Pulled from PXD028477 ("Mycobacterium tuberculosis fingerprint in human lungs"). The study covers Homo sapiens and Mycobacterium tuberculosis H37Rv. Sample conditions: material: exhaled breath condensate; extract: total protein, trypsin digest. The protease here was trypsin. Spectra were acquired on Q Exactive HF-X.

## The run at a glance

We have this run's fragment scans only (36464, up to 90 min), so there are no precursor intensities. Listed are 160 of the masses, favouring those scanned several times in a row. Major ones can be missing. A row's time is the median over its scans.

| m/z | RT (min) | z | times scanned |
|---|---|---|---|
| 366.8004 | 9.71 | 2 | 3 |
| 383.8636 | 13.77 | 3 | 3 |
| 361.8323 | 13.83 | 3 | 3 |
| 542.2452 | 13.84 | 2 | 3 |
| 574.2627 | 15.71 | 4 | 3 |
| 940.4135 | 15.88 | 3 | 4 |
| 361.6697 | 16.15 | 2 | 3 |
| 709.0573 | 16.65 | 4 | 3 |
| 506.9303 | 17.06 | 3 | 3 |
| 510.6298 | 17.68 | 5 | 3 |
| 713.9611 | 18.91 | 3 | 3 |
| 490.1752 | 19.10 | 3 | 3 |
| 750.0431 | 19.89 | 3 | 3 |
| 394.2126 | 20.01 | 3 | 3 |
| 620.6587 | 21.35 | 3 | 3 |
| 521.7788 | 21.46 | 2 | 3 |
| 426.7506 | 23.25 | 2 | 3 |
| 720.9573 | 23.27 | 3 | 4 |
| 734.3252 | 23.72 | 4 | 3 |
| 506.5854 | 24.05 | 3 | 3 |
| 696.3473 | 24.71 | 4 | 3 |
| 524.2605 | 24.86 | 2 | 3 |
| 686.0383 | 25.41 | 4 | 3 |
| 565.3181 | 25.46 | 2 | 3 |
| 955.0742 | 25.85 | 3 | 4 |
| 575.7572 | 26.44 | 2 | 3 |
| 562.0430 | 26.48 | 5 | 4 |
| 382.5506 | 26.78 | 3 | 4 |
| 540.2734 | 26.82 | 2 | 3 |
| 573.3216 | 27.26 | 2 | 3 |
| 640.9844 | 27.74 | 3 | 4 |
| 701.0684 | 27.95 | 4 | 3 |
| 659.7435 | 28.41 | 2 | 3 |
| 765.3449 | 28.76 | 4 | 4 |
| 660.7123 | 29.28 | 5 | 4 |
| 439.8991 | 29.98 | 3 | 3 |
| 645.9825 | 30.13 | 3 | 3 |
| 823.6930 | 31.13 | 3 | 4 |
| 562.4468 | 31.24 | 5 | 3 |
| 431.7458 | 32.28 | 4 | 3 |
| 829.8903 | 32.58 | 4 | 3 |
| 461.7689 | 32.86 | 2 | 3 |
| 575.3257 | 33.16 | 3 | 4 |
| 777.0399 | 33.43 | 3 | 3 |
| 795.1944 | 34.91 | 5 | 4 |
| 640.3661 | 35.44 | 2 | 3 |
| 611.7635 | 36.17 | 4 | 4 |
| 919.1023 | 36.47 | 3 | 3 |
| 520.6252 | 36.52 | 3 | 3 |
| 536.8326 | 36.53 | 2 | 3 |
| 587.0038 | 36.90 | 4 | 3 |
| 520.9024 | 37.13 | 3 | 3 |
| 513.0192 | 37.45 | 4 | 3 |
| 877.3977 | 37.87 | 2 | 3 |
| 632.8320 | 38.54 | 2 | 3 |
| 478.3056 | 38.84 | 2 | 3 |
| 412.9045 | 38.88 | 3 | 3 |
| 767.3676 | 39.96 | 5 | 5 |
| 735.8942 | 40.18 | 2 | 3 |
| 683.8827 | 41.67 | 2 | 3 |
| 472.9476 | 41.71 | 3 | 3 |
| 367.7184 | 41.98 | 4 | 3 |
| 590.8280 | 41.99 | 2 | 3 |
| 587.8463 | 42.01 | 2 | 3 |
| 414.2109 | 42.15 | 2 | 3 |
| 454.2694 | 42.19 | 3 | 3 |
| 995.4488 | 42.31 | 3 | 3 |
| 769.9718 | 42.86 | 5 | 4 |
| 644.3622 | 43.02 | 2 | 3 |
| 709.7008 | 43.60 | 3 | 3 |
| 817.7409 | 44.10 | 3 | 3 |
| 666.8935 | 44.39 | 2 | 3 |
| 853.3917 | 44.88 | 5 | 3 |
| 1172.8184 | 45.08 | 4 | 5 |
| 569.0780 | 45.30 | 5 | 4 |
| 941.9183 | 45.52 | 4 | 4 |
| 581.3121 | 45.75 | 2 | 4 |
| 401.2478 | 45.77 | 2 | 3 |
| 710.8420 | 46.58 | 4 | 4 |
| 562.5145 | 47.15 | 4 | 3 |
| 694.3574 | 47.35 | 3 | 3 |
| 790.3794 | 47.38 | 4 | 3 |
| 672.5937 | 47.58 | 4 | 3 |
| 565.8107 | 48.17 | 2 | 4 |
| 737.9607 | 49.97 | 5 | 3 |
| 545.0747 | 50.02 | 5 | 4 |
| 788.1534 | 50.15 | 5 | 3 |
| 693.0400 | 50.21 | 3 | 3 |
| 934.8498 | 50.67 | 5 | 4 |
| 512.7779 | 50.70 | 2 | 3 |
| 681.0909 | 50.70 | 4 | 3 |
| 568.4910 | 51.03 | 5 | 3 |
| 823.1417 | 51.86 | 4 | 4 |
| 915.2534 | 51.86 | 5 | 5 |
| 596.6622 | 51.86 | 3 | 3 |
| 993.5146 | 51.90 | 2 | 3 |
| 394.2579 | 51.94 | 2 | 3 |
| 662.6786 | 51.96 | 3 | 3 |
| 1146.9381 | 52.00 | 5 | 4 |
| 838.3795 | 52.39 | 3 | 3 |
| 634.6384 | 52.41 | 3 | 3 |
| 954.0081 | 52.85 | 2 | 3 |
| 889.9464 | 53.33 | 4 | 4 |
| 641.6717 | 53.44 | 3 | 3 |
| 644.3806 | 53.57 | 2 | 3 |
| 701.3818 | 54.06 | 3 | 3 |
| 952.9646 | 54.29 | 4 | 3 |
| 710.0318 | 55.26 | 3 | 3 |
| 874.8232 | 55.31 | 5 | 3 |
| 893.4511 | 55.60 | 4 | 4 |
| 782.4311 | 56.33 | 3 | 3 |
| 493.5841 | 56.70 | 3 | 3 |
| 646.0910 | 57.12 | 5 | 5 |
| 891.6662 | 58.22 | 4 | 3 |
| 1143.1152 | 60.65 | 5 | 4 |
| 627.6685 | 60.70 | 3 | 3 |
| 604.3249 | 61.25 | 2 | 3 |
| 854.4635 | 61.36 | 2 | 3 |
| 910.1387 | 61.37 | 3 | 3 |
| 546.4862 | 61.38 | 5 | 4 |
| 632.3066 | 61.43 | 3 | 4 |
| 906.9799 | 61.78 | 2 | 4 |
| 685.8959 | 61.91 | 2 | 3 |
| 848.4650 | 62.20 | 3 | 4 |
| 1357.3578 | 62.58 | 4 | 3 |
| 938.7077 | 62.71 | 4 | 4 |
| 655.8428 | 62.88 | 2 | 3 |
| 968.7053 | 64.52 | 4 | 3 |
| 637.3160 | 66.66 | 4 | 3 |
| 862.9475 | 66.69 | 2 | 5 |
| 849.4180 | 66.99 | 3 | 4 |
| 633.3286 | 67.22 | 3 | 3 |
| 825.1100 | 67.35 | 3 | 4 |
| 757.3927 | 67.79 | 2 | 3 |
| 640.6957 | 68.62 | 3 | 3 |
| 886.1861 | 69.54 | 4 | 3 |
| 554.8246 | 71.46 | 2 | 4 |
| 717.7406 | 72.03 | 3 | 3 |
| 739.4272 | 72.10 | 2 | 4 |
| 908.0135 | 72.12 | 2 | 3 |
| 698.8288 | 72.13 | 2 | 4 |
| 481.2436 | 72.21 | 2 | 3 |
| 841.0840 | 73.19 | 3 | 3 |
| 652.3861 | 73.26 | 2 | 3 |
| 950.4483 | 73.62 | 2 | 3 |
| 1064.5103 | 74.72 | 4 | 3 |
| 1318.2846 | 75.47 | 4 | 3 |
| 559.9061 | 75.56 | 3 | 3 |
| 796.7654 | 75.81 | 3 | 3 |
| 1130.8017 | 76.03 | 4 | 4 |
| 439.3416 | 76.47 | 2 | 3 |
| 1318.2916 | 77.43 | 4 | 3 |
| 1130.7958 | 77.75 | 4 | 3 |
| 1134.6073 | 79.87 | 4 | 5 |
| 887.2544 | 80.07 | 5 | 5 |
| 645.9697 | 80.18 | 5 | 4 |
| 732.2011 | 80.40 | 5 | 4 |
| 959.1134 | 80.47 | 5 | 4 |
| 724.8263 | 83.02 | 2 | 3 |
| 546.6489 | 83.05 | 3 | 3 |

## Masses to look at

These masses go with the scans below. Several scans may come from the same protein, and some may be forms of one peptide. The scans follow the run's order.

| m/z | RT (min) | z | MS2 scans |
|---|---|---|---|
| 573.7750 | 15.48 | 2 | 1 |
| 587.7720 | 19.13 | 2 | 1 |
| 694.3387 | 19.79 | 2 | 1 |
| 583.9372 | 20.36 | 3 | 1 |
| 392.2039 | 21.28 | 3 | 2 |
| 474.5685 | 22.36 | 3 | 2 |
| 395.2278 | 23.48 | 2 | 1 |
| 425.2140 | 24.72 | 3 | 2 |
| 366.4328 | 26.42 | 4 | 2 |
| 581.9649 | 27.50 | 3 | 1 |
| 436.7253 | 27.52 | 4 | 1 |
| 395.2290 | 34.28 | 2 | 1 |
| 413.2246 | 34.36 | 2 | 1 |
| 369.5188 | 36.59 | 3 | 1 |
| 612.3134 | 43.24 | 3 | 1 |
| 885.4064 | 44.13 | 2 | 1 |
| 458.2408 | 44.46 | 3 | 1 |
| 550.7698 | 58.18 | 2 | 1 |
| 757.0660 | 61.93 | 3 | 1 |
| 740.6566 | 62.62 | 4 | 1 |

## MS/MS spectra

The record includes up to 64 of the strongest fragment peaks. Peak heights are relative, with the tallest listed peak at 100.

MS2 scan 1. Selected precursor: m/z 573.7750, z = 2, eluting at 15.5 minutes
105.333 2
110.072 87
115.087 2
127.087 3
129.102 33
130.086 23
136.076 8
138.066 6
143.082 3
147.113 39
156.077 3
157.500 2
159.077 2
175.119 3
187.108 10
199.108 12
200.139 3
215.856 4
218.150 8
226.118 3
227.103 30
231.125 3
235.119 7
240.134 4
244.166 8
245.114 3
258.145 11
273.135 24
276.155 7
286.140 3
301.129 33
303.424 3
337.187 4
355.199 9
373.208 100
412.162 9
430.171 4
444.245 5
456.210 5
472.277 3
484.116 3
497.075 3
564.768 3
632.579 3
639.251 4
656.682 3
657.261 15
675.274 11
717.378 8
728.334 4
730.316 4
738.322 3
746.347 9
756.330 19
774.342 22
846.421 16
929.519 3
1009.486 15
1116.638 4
Fragment ions: 147.113 y1+ | 276.155 y2+ | 373.208 y3+ | 472.277 y4+ | 717.378 y7+ | 846.421 y8+ | 1009.486 y9+ | 301.129 b2+ | 430.171 b3+ | 675.274 b6+ | 774.342 b7+ | 129.102 y1-H2O+ | 130.086 y1-NH3+ | 258.145 y2-H2O+ | 355.199 y3-H2O+ | 412.162 b3-H2O+ | 657.261 b6-H2O+ | 756.330 b7-H2O+ | 273.135 a2+ | 746.347 a7+ | 564.768 parent-H2O++ | 199.108 int PE-CO | 227.103 int PE | 110.072 H immonium | 136.076 Y immonium
Best match: HYEGSTVPEK [confident]
Source protein: Haptoglobin (HP, P00738)

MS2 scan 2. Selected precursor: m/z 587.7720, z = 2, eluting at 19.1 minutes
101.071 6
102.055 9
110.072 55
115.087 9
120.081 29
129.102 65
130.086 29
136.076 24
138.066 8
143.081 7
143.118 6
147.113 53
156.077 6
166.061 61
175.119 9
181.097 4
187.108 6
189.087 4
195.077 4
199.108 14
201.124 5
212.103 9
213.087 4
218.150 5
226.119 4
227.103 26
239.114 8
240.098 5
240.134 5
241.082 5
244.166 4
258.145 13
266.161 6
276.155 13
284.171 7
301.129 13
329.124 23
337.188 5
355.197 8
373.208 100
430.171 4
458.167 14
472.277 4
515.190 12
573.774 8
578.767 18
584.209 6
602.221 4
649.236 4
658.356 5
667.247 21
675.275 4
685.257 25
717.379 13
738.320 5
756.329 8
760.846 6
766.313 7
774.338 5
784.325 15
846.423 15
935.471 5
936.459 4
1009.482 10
Relative to scan 1, the neutral mass is about 27.99 Da heavier. The peaks in common include that scan's y1+, y2+, y3+, y4+, y7+, y8+ and y9+. Shifted by that mass: that scan's b2+ to 329.124, b3+ to 458.167.
Fragment ions: 147.113 y1+ | 276.155 y2+ | 373.208 y3+ | 472.277 y4+ | 717.379 y7+ | 846.423 y8+ | 1009.482 y9+ | 166.061 b1+ | 329.124 b2+ | 458.167 b3+ | 515.190 b4+ | 602.221 b5+ | 129.102 y1-H2O+ | 130.086 y1-NH3+ | 258.145 y2-H2O+ | 355.197 y3-H2O+ | 584.209 b5-H2O+ | 685.257 b6-H2O+ | 784.325 b7-H2O+ | 138.066 a1+ | 301.129 a2+ | 430.171 a3+ | 578.767 parent-H2O++ | 189.087 int ST | 199.108 int PE-CO | 201.124 int TV | 227.103 int PE | 102.055 E immonium | 110.072 H immonium | 136.076 Y immonium
Best match: [+27.9949]-HYEGSTVPEK [probable]
Source protein: Haptoglobin (HP, P00738)

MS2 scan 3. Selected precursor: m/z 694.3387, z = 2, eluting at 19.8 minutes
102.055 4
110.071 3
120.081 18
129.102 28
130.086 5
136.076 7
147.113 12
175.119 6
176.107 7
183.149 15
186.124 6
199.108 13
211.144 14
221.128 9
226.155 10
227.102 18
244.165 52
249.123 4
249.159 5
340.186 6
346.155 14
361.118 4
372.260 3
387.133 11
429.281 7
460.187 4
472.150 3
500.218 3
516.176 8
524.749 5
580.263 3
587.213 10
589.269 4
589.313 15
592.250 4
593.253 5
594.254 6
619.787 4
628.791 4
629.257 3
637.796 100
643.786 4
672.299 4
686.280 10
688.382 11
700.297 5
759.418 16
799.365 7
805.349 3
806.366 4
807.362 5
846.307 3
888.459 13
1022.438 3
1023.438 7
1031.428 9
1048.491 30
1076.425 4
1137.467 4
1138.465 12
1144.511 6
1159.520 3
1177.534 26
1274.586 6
Fragment ions: 147.113 y1+ | 244.165 y2+ | 372.260 y3+ | 429.281 y4+ | 589.313 y5+ | 688.382 y6+ | 759.418 y7+ | 888.459 y8+ | 1048.491 y9+ | 524.749 y9++ | 1177.534 y10+ | 589.269 y10++ | 1274.586 y11+ | 637.796 y11++ | 211.144 b2+ | 340.186 b3+ | 500.218 b4+ | 629.257 b5+ | 700.297 b6+ | 799.365 b7+ | 1144.511 b10+ | 129.102 y1-H2O+ | 130.086 y1-NH3+ | 226.155 y2-H2O+ | 1159.520 y10-H2O+ | 580.263 y10-H2O++ | 628.791 y11-H2O++ | 183.149 a2+ | 672.299 a6+ | 186.124 int GK | 199.108 int PE-CO | 227.102 int PE | 346.155 int C[+57.0215]GK | 361.118 int C[+57.0215]EA | 387.133 int PEC[+57.0215] | 460.187 int C[+57.0215]EAV | 516.176 int PEC[+57.0215]E | 587.213 int PEC[+57.0215]EA | 686.280 int PEC[+57.0215]EAV | 102.055 E immonium
Best match: LPEC[+57.0215]EAVC[+57.0215]GKPK [confident]
Source protein: Haptoglobin (HP, P00738) (or a close relative)

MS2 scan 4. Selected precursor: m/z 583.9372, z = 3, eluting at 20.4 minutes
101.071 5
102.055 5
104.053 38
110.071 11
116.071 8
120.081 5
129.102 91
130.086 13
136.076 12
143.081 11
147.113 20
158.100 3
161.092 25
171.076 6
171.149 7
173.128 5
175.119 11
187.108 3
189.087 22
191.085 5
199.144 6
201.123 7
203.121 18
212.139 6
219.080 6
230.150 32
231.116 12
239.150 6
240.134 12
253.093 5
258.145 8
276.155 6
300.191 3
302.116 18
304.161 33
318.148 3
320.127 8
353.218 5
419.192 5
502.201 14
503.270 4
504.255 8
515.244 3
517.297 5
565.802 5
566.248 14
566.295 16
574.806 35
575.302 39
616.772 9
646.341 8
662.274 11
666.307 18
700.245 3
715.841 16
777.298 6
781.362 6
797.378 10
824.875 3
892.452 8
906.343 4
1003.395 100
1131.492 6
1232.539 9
Fragment ions: 175.119 y1+ | 304.161 y2+ | 662.274 y5+ | 777.298 y6+ | 906.343 y7+ | 1003.395 y8+ | 502.201 y8++ | 1131.492 y9+ | 566.248 y9++ | 1232.539 y10+ | 616.772 y10++ | 715.841 y12++ | 781.362 y13++ | 824.875 y14++ | 189.087 b2+ | 320.127 b3+ | 419.192 b4+ | 666.307 b12++ | 171.076 b2-H2O+ | 302.116 b3-H2O+ | 161.092 a2+ | 171.149 int VV-CO | 173.128 int VT-CO | 191.085 int SM-CO | 199.144 int VV | 201.123 int VT | 203.121 int MV-CO | 212.139 int TK-H2O | 219.080 int SM | 230.150 int TK | 231.116 int MV | 300.191 int VVT | 318.148 int SMV | 700.245 int PEDNED | 102.055 E immonium | 104.053 M immonium
Best match: TSMVVTKPEDNEDER [confident]
Source protein: Inter-alpha-trypsin inhibitor heavy chain H3 (ITIH3, Q06033)

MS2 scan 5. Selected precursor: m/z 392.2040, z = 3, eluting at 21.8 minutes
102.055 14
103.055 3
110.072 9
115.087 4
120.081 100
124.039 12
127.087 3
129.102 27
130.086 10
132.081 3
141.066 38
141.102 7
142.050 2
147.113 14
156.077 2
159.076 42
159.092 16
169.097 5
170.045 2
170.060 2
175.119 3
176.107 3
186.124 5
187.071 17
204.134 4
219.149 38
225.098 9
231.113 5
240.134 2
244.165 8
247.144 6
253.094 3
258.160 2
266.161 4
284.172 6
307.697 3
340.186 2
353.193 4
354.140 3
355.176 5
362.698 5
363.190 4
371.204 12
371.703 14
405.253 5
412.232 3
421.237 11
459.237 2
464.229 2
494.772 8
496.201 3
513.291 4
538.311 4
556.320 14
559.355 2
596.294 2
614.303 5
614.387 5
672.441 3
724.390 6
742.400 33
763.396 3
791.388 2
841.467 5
Fragment ions: 147.113 y1+ | 284.172 y2+ | 371.204 y3+ | 556.320 y4+ | 742.400 y5+ | 371.703 y5++ | 841.467 y6+ | 421.237 y6++ | 494.772 y7++ | 187.071 b2+ | 129.102 y1-H2O+ | 130.086 y1-NH3+ | 266.161 y2-H2O+ | 353.193 y3-H2O+ | 538.311 y4-H2O+ | 724.390 y5-H2O+ | 362.698 y5-H2O++ | 363.190 y5-NH3++ | 412.232 y6-H2O++ | 159.076 a2+ | 219.149 int FV-CO | 225.098 int SH | 247.144 int FV | 459.237 int WK[+57.0215]S | 596.294 int WK[+57.0215]SH | 102.055 E immonium | 110.072 H immonium | 120.081 F immonium | 159.092 W immonium
Best match: GEFVWK[+57.0215]SHK [likely]
Source protein: Hemopexin (HPX, P02790), if the peptide is right

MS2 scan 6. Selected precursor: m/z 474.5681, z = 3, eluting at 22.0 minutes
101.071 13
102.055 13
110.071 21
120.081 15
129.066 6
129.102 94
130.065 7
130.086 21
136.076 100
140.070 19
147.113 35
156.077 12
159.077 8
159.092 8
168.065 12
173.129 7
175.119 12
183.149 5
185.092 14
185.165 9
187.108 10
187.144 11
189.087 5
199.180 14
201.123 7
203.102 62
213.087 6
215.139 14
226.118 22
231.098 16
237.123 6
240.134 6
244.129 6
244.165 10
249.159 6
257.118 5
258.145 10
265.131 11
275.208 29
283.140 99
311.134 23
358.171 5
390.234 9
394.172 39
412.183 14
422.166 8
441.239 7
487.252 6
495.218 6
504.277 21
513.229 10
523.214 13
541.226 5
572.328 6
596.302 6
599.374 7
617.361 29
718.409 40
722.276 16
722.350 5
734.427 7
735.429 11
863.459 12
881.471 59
Fragment ions: 147.113 y1+ | 275.208 y2+ | 390.234 y3+ | 504.277 y4+ | 617.361 y5+ | 718.409 y6+ | 881.471 y7+ | 441.239 y7++ | 596.302 y11++ | 231.098 b2+ | 541.226 b6+ | 129.102 y1-H2O+ | 130.086 y1-NH3+ | 187.108 y3-NH3++ | 487.252 y4-NH3+ | 244.129 y4-NH3++ | 863.459 y7-H2O+ | 213.087 b2-H2O+ | 523.214 b6-H2O+ | 203.102 a2+ | 513.229 a6+ | 187.144 int TL-CO | 215.139 int TL | 311.134 int GD[-18.0106]GV | 358.171 int NDK | 102.055 E immonium | 136.076 Y immonium
Best match: TEGD[-18.0106]GVYTLNDKK [probable]
Source protein: Haptoglobin (HP, P00738) (or a close relative)

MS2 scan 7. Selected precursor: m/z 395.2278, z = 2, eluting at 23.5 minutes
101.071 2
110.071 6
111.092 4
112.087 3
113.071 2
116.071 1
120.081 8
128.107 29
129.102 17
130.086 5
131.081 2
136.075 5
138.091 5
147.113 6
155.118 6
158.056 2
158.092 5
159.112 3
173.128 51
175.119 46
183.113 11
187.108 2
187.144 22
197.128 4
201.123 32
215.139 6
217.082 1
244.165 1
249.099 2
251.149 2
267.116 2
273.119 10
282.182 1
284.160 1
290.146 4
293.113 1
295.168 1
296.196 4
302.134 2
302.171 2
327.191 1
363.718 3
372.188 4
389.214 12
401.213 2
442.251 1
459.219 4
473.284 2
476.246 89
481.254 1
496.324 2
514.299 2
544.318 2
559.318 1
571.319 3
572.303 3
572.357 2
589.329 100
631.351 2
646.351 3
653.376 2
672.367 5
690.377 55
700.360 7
Fragment ions: 175.119 y1+ | 290.146 y2+ | 389.214 y3+ | 476.246 y4+ | 589.329 y5+ | 295.168 y5++ | 690.377 y6+ | 201.123 b2+ | 158.092 y1-NH3+ | 273.119 y2-NH3+ | 372.188 y3-NH3+ | 459.219 y4-NH3+ | 571.319 y5-H2O+ | 572.303 y5-NH3+ | 672.367 y6-H2O+ | 183.113 b2-H2O+ | 296.196 b3-H2O+ | 173.128 a2+ | 159.112 int SV-CO | 187.108 int SV | 187.144 int TI-CO | 197.128 int TI-H2O | 215.139 int TI | 284.160 int TIS-H2O | 302.134 int SVD | 302.171 int TIS | 112.087 R-NH3 immonium
Best match: VTISVDR [possible] / VTLSVDR [possible]
I/L variants: identical fragment masses.
Source protein: Immunoglobulin heavy variable 4-30-2 (IGHV4-30-2, A0A087WSY4)

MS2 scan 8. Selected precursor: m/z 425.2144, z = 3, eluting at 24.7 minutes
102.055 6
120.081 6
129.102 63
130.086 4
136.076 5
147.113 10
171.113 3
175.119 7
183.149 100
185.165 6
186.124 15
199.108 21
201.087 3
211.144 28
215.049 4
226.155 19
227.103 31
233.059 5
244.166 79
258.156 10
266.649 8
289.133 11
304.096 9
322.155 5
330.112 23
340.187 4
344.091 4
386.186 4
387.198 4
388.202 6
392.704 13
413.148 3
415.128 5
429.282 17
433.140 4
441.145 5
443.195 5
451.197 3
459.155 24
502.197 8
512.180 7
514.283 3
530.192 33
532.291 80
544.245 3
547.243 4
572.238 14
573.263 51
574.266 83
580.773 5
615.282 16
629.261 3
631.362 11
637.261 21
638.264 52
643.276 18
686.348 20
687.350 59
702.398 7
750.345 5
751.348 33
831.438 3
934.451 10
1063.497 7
Compared with scan 3, the neutral mass is about 114.04 Da lighter. Recurring here: scan 3's b2+, b3+, y1+, y2+ and y4+. Moved by the same mass, divided by the ion's charge: that scan's y9+ to 934.451, y10+ to 1063.497, y11++ to 580.773.
Fragment ions: 147.113 y1+ | 244.166 y2+ | 429.282 y4+ | 532.291 y5+ | 266.649 y5++ | 631.362 y6+ | 702.398 y7+ | 831.438 y8+ | 934.451 y9+ | 1063.497 y10+ | 580.773 y11++ | 211.144 b2+ | 340.187 b3+ | 443.195 b4+ | 572.238 b5+ | 643.276 b6+ | 129.102 y1-H2O+ | 130.086 y1-NH3+ | 226.155 y2-H2O+ | 183.149 a2+ | 544.245 a5+ | 615.282 a6+ | 289.133 int CGK | 304.096 int CEA | 330.112 int PEC | 386.186 int CGKP | 388.202 int VCGK | 433.140 int ECEA | 459.155 int PECE | 530.192 int PECEA | 629.261 int PECEAV | 102.055 E immonium
Best match: LPECEAVCGKPK [confident]
Source protein: Haptoglobin (HP, P00738) (or a close relative)

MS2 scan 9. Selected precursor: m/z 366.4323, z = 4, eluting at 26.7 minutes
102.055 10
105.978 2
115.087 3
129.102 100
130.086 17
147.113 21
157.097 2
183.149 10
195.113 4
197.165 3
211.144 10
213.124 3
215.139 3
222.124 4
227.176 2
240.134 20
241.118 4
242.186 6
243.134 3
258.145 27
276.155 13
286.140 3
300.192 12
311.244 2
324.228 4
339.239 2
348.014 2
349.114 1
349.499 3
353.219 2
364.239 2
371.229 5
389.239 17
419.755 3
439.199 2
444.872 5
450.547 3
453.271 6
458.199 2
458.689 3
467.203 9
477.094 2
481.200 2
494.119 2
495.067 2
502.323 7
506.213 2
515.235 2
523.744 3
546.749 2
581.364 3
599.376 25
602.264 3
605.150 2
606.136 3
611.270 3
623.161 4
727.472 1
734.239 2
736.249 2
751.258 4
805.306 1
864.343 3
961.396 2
Fragment ions: 147.113 y1+ | 389.239 y3+ | 546.749 y9++ | 243.134 b2+ | 371.229 b3+ | 602.264 b10++ | 129.102 y1-H2O+ | 130.086 y1-NH3+ | 242.186 y2-H2O+ | 353.219 b3-H2O+ | 102.055 a1+ | 215.139 a2+
Best match: ELKC[+57.0215]GDLEEELK [possible]
Source protein: Tropomyosin alpha-4 chain (TPM4, P67936), if the peptide is right

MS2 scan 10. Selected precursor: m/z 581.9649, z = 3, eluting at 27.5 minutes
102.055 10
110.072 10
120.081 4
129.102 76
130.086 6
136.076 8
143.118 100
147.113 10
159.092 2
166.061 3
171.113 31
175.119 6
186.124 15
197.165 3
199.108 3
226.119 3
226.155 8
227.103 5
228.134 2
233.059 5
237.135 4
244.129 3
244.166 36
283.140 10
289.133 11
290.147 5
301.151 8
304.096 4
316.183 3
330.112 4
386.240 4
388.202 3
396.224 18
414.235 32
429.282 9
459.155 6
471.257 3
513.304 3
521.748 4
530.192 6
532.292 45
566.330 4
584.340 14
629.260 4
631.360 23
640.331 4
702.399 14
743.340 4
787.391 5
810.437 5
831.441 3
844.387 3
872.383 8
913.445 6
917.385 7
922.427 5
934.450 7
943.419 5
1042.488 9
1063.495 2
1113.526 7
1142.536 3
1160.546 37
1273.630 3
Relative to scan 3, the neutral mass is about 356.21 Da heavier. Shared peaks include scan 3's y1+, y2+ and y4+.
Fragment ions: 147.113 y1+ | 244.166 y2+ | 429.282 y4+ | 532.292 y5+ | 631.360 y6+ | 316.183 y6++ | 702.399 y7+ | 831.441 y8+ | 934.450 y9+ | 1063.495 y10+ | 1160.546 y11+ | 1273.630 y12+ | 787.391 y15++ | 171.113 b2+ | 228.134 b3+ | 471.257 b5+ | 584.340 b6+ | 810.437 b8+ | 913.445 b9+ | 1042.488 b10+ | 521.748 b10++ | 1113.526 b11+ | 129.102 y1-H2O+ | 130.086 y1-NH3+ | 226.155 y2-H2O+ | 1142.536 y11-H2O+ | 566.330 b6-H2O+ | 143.118 a2+ | 186.124 int GK | 199.108 int PE-CO | 227.103 int PE | 233.059 int EC | 244.129 int DK | 289.133 int CGK | 301.151 int GDK | 304.096 int CEA | 330.112 int PEC | 388.202 int VCGK | 414.235 int GDKL | 459.155 int PECE | 530.192 int PECEA | 629.260 int PECEAV | 102.055 E immonium
Best match: AVGDKLPECEAVCGKPK [confident]
Source protein: Haptoglobin (HP, P00738) (or a close relative)

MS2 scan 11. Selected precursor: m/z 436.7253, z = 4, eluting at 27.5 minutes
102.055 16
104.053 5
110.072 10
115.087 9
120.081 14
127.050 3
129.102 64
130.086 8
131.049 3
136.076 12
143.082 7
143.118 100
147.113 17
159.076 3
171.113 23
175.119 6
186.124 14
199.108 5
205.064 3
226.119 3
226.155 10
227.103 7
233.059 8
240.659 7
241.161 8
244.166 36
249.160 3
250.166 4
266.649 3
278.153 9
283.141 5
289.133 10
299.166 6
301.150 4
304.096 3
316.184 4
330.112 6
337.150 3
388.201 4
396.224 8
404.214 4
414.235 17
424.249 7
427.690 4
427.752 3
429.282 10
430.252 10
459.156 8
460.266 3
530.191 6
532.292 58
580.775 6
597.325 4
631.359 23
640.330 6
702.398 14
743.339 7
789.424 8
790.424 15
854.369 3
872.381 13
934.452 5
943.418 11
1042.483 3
The same neutral mass as scan 10, at another charge and at about the same time. Shared peaks include scan 10's y1+, y2+, y4+, y5+, y6+, y6++, y7+ and y9+.
Fragment ions: 147.113 y1+ | 244.166 y2+ | 429.282 y4+ | 532.292 y5+ | 266.649 y5++ | 631.359 y6+ | 316.184 y6++ | 702.398 y7+ | 934.452 y9+ | 580.775 y11++ | 171.113 b2+ | 1042.483 b10+ | 129.102 y1-H2O+ | 130.086 y1-NH3+ | 226.155 y2-H2O+ | 143.118 a2+ | 186.124 int GK | 199.108 int PE-CO | 205.064 int EC-CO | 227.103 int PE | 233.059 int EC | 289.133 int CGK | 301.150 int GDK | 304.096 int CEA | 330.112 int PEC | 388.201 int VCGK | 414.235 int GDKL | 459.156 int PECE | 530.191 int PECEA | 102.055 E immonium
Best match: AVGDKLPECEAVCGKPK [confident]
Source protein: Haptoglobin (HP, P00738) (or a close relative)

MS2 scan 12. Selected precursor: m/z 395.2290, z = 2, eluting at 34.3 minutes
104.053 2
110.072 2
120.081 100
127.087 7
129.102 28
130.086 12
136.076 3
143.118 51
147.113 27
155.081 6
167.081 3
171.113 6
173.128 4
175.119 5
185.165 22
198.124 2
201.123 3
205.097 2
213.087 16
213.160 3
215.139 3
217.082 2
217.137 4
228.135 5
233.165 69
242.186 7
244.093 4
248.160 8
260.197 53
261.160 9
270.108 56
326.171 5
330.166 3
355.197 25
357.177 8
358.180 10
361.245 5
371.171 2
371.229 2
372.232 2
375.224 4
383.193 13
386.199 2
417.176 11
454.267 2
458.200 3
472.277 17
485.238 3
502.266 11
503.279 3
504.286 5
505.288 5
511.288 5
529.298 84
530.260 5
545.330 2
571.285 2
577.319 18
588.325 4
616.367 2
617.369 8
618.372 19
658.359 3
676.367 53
Fragment ions: 147.113 y1+ | 260.197 y2+ | 375.224 y3+ | 472.277 y4+ | 529.298 y5+ | 676.367 y6+ | 261.160 b2+ | 530.260 b5+ | 129.102 y1-H2O+ | 130.086 y1-NH3+ | 242.186 y2-H2O+ | 454.267 y4-H2O+ | 511.288 y5-H2O+ | 658.359 y6-H2O+ | 233.165 a2+ | 502.266 a5+ | 127.087 int GP-CO | 155.081 int GP | 205.097 int FG | 213.087 int PD | 270.108 int GPD | 326.171 int PDL | 383.193 int GPDL | 417.176 int FGPD | 120.081 F immonium
Best match: LFGPDLK [probable]
Source protein: Alpha-2-antiplasmin (SERPINF2, P08697)

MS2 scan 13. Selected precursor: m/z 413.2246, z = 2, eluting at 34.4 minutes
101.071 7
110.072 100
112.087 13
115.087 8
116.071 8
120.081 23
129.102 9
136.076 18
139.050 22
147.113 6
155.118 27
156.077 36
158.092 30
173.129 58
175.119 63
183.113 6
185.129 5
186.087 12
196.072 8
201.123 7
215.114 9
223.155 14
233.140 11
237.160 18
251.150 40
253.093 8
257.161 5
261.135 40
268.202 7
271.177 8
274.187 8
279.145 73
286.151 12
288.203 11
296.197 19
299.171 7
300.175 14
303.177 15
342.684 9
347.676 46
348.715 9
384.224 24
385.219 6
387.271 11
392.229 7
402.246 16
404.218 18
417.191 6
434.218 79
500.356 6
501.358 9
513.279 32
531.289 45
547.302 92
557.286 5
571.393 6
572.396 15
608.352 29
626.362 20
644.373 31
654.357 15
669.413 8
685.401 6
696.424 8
Fragment ions: 175.119 y1+ | 303.177 y3+ | 434.218 y4+ | 547.302 y5+ | 342.684 y6++ | 279.145 b2+ | 392.229 b3+ | 158.092 y1-NH3+ | 215.114 y2-NH3+ | 286.151 y3-NH3+ | 417.191 y4-NH3+ | 261.135 b2-H2O+ | 251.150 a2+ | 404.218 parent-H2O++ | 110.072 H immonium | 112.087 R-NH3 immonium
Best match: [+27.9949]-LHIMAGR [probable]
Source protein: Hemopexin (HPX, P02790) (or a close relative)

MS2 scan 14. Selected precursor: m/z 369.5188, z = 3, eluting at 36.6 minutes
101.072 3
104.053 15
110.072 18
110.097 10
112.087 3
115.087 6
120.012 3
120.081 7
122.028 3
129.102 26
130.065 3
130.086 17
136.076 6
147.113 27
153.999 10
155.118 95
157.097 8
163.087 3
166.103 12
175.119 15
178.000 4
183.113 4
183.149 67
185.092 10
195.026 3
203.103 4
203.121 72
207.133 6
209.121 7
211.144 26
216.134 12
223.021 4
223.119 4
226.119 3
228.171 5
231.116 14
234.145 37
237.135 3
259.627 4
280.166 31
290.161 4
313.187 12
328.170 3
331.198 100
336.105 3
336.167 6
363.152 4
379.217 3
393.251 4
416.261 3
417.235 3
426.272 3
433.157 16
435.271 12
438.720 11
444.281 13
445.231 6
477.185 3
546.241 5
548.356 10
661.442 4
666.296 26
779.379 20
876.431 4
Fragment ions: 147.113 y1+ | 234.145 y2+ | 331.198 y3+ | 166.103 y3++ | 444.281 y4+ | 666.296 y5+ | 779.379 y6+ | 876.431 y7+ | 438.720 y7++ | 231.116 b2+ | 328.170 b3+ | 129.102 y1-H2O+ | 130.086 y1-NH3+ | 216.134 y2-H2O+ | 313.187 y3-H2O+ | 157.097 y3-H2O++ | 426.272 y4-H2O+ | 203.121 a2+ | 183.149 int PI-CO | 185.092 int PS | 211.144 int PI | 336.105 int IC[+119.0041] | 433.157 int PIC[+119.0041] | 546.241 int PIC[+119.0041]L | 104.053 M immonium
Best match: VMPIC[+119.0041]LPSK [probable]
Source protein: Haptoglobin (HP, P00738) (or a close relative)

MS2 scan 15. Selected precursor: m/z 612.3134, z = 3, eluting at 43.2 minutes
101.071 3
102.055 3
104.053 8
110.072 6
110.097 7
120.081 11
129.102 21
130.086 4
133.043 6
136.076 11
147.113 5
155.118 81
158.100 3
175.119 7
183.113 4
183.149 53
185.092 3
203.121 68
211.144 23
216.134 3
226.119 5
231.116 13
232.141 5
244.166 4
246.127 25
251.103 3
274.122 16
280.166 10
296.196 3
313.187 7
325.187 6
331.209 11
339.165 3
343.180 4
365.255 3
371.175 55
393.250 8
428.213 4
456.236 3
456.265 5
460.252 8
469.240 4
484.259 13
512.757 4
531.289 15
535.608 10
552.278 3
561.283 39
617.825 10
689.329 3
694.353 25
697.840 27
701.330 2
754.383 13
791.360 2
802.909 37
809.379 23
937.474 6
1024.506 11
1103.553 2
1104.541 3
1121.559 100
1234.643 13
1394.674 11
Against scan 14, this peptide measures about 728.38 Da heavier. The peaks in common include scan 14's b2+. Shifted by that mass, divided by the ion's charge: that scan's y5+ to 1394.674 (y12+ here), y7++ to 802.909 (y14++ here).
Fragment ions: 175.119 y1+ | 232.141 y2+ | 331.209 y3+ | 460.252 y4+ | 531.289 y5+ | 694.353 y6+ | 809.379 y7+ | 937.474 y8+ | 469.240 y8++ | 1024.506 y9+ | 512.757 y9++ | 1121.559 y10+ | 561.283 y10++ | 1234.643 y11+ | 617.825 y11++ | 1394.674 y12+ | 697.840 y12++ | 754.383 y13++ | 802.909 y14++ | 535.608 y14+++ | 231.116 b2+ | 339.165 y6-NH3++ | 1103.553 y10-H2O+ | 1104.541 y10-NH3+ | 552.278 y10-H2O++ | 689.329 y12-NH3++ | 203.121 a2+ | 183.149 int PI-CO | 185.092 int PS | 211.144 int PI | 216.134 int SK | 246.127 int IC[+57.0215]-CO | 274.122 int IC[+57.0215] | 313.187 int PSK | 371.175 int PIC[+57.0215] | 428.213 int PSKD | 484.259 int PIC[+57.0215]L | 102.055 E immonium | 104.053 M immonium | 133.043 C(cam) immonium | 136.076 Y immonium
Best match: VMPIC[+57.0215]LPSKDYAEVGR [confident]
Source protein: Haptoglobin (HP, P00738)

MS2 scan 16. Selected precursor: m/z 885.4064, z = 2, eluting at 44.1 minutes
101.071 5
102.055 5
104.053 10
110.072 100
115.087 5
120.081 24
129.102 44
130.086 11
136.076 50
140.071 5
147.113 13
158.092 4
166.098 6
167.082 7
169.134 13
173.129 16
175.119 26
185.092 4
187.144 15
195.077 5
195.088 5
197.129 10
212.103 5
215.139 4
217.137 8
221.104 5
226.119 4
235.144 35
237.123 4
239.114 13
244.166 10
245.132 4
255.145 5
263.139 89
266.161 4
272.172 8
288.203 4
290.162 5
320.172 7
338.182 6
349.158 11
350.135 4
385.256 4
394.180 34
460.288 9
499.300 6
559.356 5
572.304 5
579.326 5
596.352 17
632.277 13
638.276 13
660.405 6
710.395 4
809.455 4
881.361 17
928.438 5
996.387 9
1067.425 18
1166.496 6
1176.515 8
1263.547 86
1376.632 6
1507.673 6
Fragment ions: 175.119 y1+ | 288.203 y2+ | 638.276 y4+ | 881.361 y6+ | 996.387 y7+ | 1067.425 y8+ | 1166.496 y9+ | 1263.547 y10+ | 632.277 y10++ | 1376.632 y11+ | 1507.673 y12+ | 263.139 b2+ | 394.180 b3+ | 158.092 y1-NH3+ | 245.132 b2-H2O+ | 235.144 a2+ | 169.134 int PV-CO | 197.129 int PV | 101.071 Q immonium | 104.053 M immonium | 136.076 Y immonium
Best match: YVMLPVADQDQC[+119.0041]IR [probable]
Source protein: Haptoglobin (HP, P00738)

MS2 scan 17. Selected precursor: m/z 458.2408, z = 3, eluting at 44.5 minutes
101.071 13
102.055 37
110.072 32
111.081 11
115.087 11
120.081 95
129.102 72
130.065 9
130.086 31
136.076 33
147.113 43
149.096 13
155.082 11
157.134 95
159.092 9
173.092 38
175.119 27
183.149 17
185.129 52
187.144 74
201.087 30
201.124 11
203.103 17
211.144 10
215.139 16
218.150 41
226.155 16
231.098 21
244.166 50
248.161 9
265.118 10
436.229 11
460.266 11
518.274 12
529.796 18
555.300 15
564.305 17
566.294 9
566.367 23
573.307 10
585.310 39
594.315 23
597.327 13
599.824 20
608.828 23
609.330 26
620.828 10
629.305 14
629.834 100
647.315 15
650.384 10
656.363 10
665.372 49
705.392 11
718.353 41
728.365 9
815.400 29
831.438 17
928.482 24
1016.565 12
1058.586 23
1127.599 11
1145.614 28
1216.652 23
Fragment ions: 175.119 y1+ | 460.266 y3+ | 597.327 y4+ | 728.365 y5+ | 815.400 y6+ | 928.482 y7+ | 215.139 b2+ | 187.144 a2+ | 102.055 E immonium | 110.072 H immonium | 159.092 W immonium
Best match: TLTELSMHWVR [probable]
Source protein: Immunoglobulin heavy variable 1-24 (IGHV1-24, A0A0C4DH33)

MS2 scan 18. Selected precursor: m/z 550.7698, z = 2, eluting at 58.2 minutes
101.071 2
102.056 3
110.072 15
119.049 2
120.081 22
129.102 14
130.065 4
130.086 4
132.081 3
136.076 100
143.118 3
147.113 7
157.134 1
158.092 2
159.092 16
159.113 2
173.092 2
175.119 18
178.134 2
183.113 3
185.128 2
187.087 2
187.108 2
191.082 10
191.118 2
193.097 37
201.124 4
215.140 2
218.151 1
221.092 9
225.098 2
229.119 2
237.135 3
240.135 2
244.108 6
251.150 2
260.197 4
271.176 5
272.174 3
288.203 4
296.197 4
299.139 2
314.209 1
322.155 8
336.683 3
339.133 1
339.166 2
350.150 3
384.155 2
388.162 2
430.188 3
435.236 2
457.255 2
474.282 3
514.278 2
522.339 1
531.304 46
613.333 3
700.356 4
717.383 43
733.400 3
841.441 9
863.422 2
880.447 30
Fragment ions: 175.119 y1+ | 288.203 y2+ | 474.282 y3+ | 531.304 y4+ | 717.383 y5+ | 880.447 y6+ | 221.092 b2+ | 384.155 b3+ | 158.092 y1-NH3+ | 271.176 y2-NH3+ | 457.255 y3-NH3+ | 514.278 y4-NH3+ | 700.356 y5-NH3+ | 863.422 y6-NH3+ | 193.097 a2+ | 244.108 int WG | 322.155 int YW-CO | 350.150 int YW | 430.188 int WGW | 136.076 Y immonium | 159.092 W immonium
Best match: GYYWGWIR [confident]
Source protein: Immunoglobulin delta heavy chain (P0DOX3) (or a close relative)

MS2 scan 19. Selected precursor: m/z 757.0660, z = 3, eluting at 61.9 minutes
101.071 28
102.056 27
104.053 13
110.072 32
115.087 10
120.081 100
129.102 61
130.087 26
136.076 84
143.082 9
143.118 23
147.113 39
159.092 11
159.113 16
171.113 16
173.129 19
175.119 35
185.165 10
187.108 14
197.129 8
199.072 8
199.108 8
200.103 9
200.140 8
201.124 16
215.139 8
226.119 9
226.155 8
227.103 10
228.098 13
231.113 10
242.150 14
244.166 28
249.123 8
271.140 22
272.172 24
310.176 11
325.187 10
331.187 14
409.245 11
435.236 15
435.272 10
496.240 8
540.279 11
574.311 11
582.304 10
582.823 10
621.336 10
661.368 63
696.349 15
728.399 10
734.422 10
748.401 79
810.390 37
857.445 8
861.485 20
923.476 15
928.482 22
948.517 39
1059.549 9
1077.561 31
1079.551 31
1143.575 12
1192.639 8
Fragment ions: 175.119 y1+ | 435.272 y3+ | 661.368 y5+ | 331.187 y5++ | 748.401 y6+ | 861.485 y7+ | 948.517 y8+ | 1077.561 y9+ | 242.150 b2+ | 621.336 b5+ | 734.422 b6+ | 1079.551 b10+ | 540.279 b10++ | 1192.639 b11+ | 1059.549 y9-H2O+ | 696.349 b13-NH3++ | 143.118 int GL-CO | 171.113 int GL | 173.129 int LS-CO | 199.108 int PE-CO | 201.124 int LS | 227.103 int PE | 101.071 Q immonium | 102.056 E immonium | 110.072 H immonium | 120.081 F immonium
Best match: LQELHLSSNGLESLSPEFLR [confident]
Source protein: Leucine-rich alpha-2-glycoprotein (LRG1, P02750)

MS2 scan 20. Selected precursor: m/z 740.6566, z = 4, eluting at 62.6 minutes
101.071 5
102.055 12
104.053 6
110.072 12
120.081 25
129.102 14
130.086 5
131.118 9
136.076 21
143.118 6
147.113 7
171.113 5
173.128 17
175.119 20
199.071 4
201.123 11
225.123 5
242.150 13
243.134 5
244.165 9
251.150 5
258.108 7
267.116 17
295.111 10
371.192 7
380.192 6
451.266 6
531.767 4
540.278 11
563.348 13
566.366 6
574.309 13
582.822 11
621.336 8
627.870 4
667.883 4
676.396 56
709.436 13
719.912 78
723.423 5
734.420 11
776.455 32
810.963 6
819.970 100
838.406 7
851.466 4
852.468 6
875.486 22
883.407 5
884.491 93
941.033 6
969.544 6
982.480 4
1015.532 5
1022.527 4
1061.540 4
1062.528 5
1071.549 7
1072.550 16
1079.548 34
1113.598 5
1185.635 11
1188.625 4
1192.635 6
Against scan 19, the neutral mass is about 690.42 Da heavier. The peaks in common include that scan's b2+, b5+, b6+, b10+, b10++, b11+ and y1+. Shifted by that mass, divided by the ion's charge: that scan's y5++ to 676.396 (y11++ here).
Fragment ions: 175.119 y1+ | 709.436 y6+ | 563.348 y9++ | 627.870 y10++ | 676.396 y11++ | 451.266 y11+++ | 719.912 y12++ | 776.455 y13++ | 819.970 y14++ | 884.491 y15++ | 941.033 y16++ | 969.544 y17++ | 1113.598 y20++ | 242.150 b2+ | 371.192 b3+ | 621.336 b5+ | 734.420 b6+ | 1022.527 b9+ | 1079.548 b10+ | 540.278 b10++ | 1192.635 b11+ | 667.883 y11-NH3++ | 810.963 y14-H2O++ | 875.486 y15-H2O++ | 225.123 b2-NH3+ | 1061.540 b10-H2O+ | 1062.528 b10-NH3+ | 531.767 b10-NH3++ | 143.118 int GL-CO | 171.113 int GL | 173.128 int LS-CO | 201.123 int LS | 243.134 int EL | 251.150 int LH | 258.108 int QE | 380.192 int ELH | 101.071 Q immonium | 102.055 E immonium | 110.072 H immonium | 120.081 F immonium
Best match: LQELHLSSNGLESLSPEFLRPVPQLR [confident]
Source protein: Leucine-rich alpha-2-glycoprotein (LRG1, P02750)

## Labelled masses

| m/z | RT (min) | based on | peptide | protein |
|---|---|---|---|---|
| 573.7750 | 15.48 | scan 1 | HYEGSTVPEK | HP |
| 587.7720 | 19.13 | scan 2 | [+27.9949]-HYEGSTVPEK | HP |
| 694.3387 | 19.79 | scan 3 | LPEC[+57.0215]EAVC[+57.0215]GKPK | HP (or a close relative) |
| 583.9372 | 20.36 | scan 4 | TSMVVTKPEDNEDER | ITIH3 |
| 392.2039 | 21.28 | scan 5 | GEFVWK[+57.0215]SHK (uncertain) | HPX, if the peptide is right |
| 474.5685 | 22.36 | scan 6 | TEGD[-18.0106]GVYTLNDKK | HP (or a close relative) |
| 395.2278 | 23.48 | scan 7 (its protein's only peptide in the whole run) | VTISVDR (I or L uncertain) | IGHV4-30-2 (rests on one peptide) |
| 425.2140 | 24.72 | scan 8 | LPECEAVCGKPK | HP (or a close relative) |
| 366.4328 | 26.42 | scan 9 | ELKC[+57.0215]GDLEEELK (uncertain) | TPM4, if the peptide is right |
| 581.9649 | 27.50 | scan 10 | AVGDKLPECEAVCGKPK | HP (or a close relative) |
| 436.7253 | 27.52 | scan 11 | AVGDKLPECEAVCGKPK | HP (or a close relative) |
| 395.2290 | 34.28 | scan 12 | LFGPDLK | SERPINF2 |
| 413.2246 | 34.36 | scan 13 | [+27.9949]-LHIMAGR | HPX (or a close relative) |
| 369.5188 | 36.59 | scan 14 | VMPIC[+119.0041]LPSK | HP (or a close relative) |
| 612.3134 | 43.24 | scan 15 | VMPIC[+57.0215]LPSKDYAEVGR | HP |
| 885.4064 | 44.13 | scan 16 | YVMLPVADQDQC[+119.0041]IR | HP |
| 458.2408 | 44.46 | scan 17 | TLTELSMHWVR | IGHV1-24 |
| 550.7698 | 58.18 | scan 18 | GYYWGWIR | Immunoglobulin delta heavy chain (P0DOX3) (or a close relative) |
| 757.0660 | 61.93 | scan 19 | LQELHLSSNGLESLSPEFLR | LRG1 |
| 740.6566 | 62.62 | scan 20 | LQELHLSSNGLESLSPEFLRPVPQLR | LRG1 |

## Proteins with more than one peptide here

- Scans 1, 2, 3, 6, 8, 10, 11, 14, 15 and 16: 7 peptides of Haptoglobin (HP, P00738). These scans cover residues 60-72, 137-153, 262-277 and 298-321 of its 406 residues. 4 of the peptides could also come from a close relative.
- Scans 19 and 20: 2 peptides of Leucine-rich alpha-2-glycoprotein (LRG1, P02750). These scans cover residues 94-119 of its 347 residues.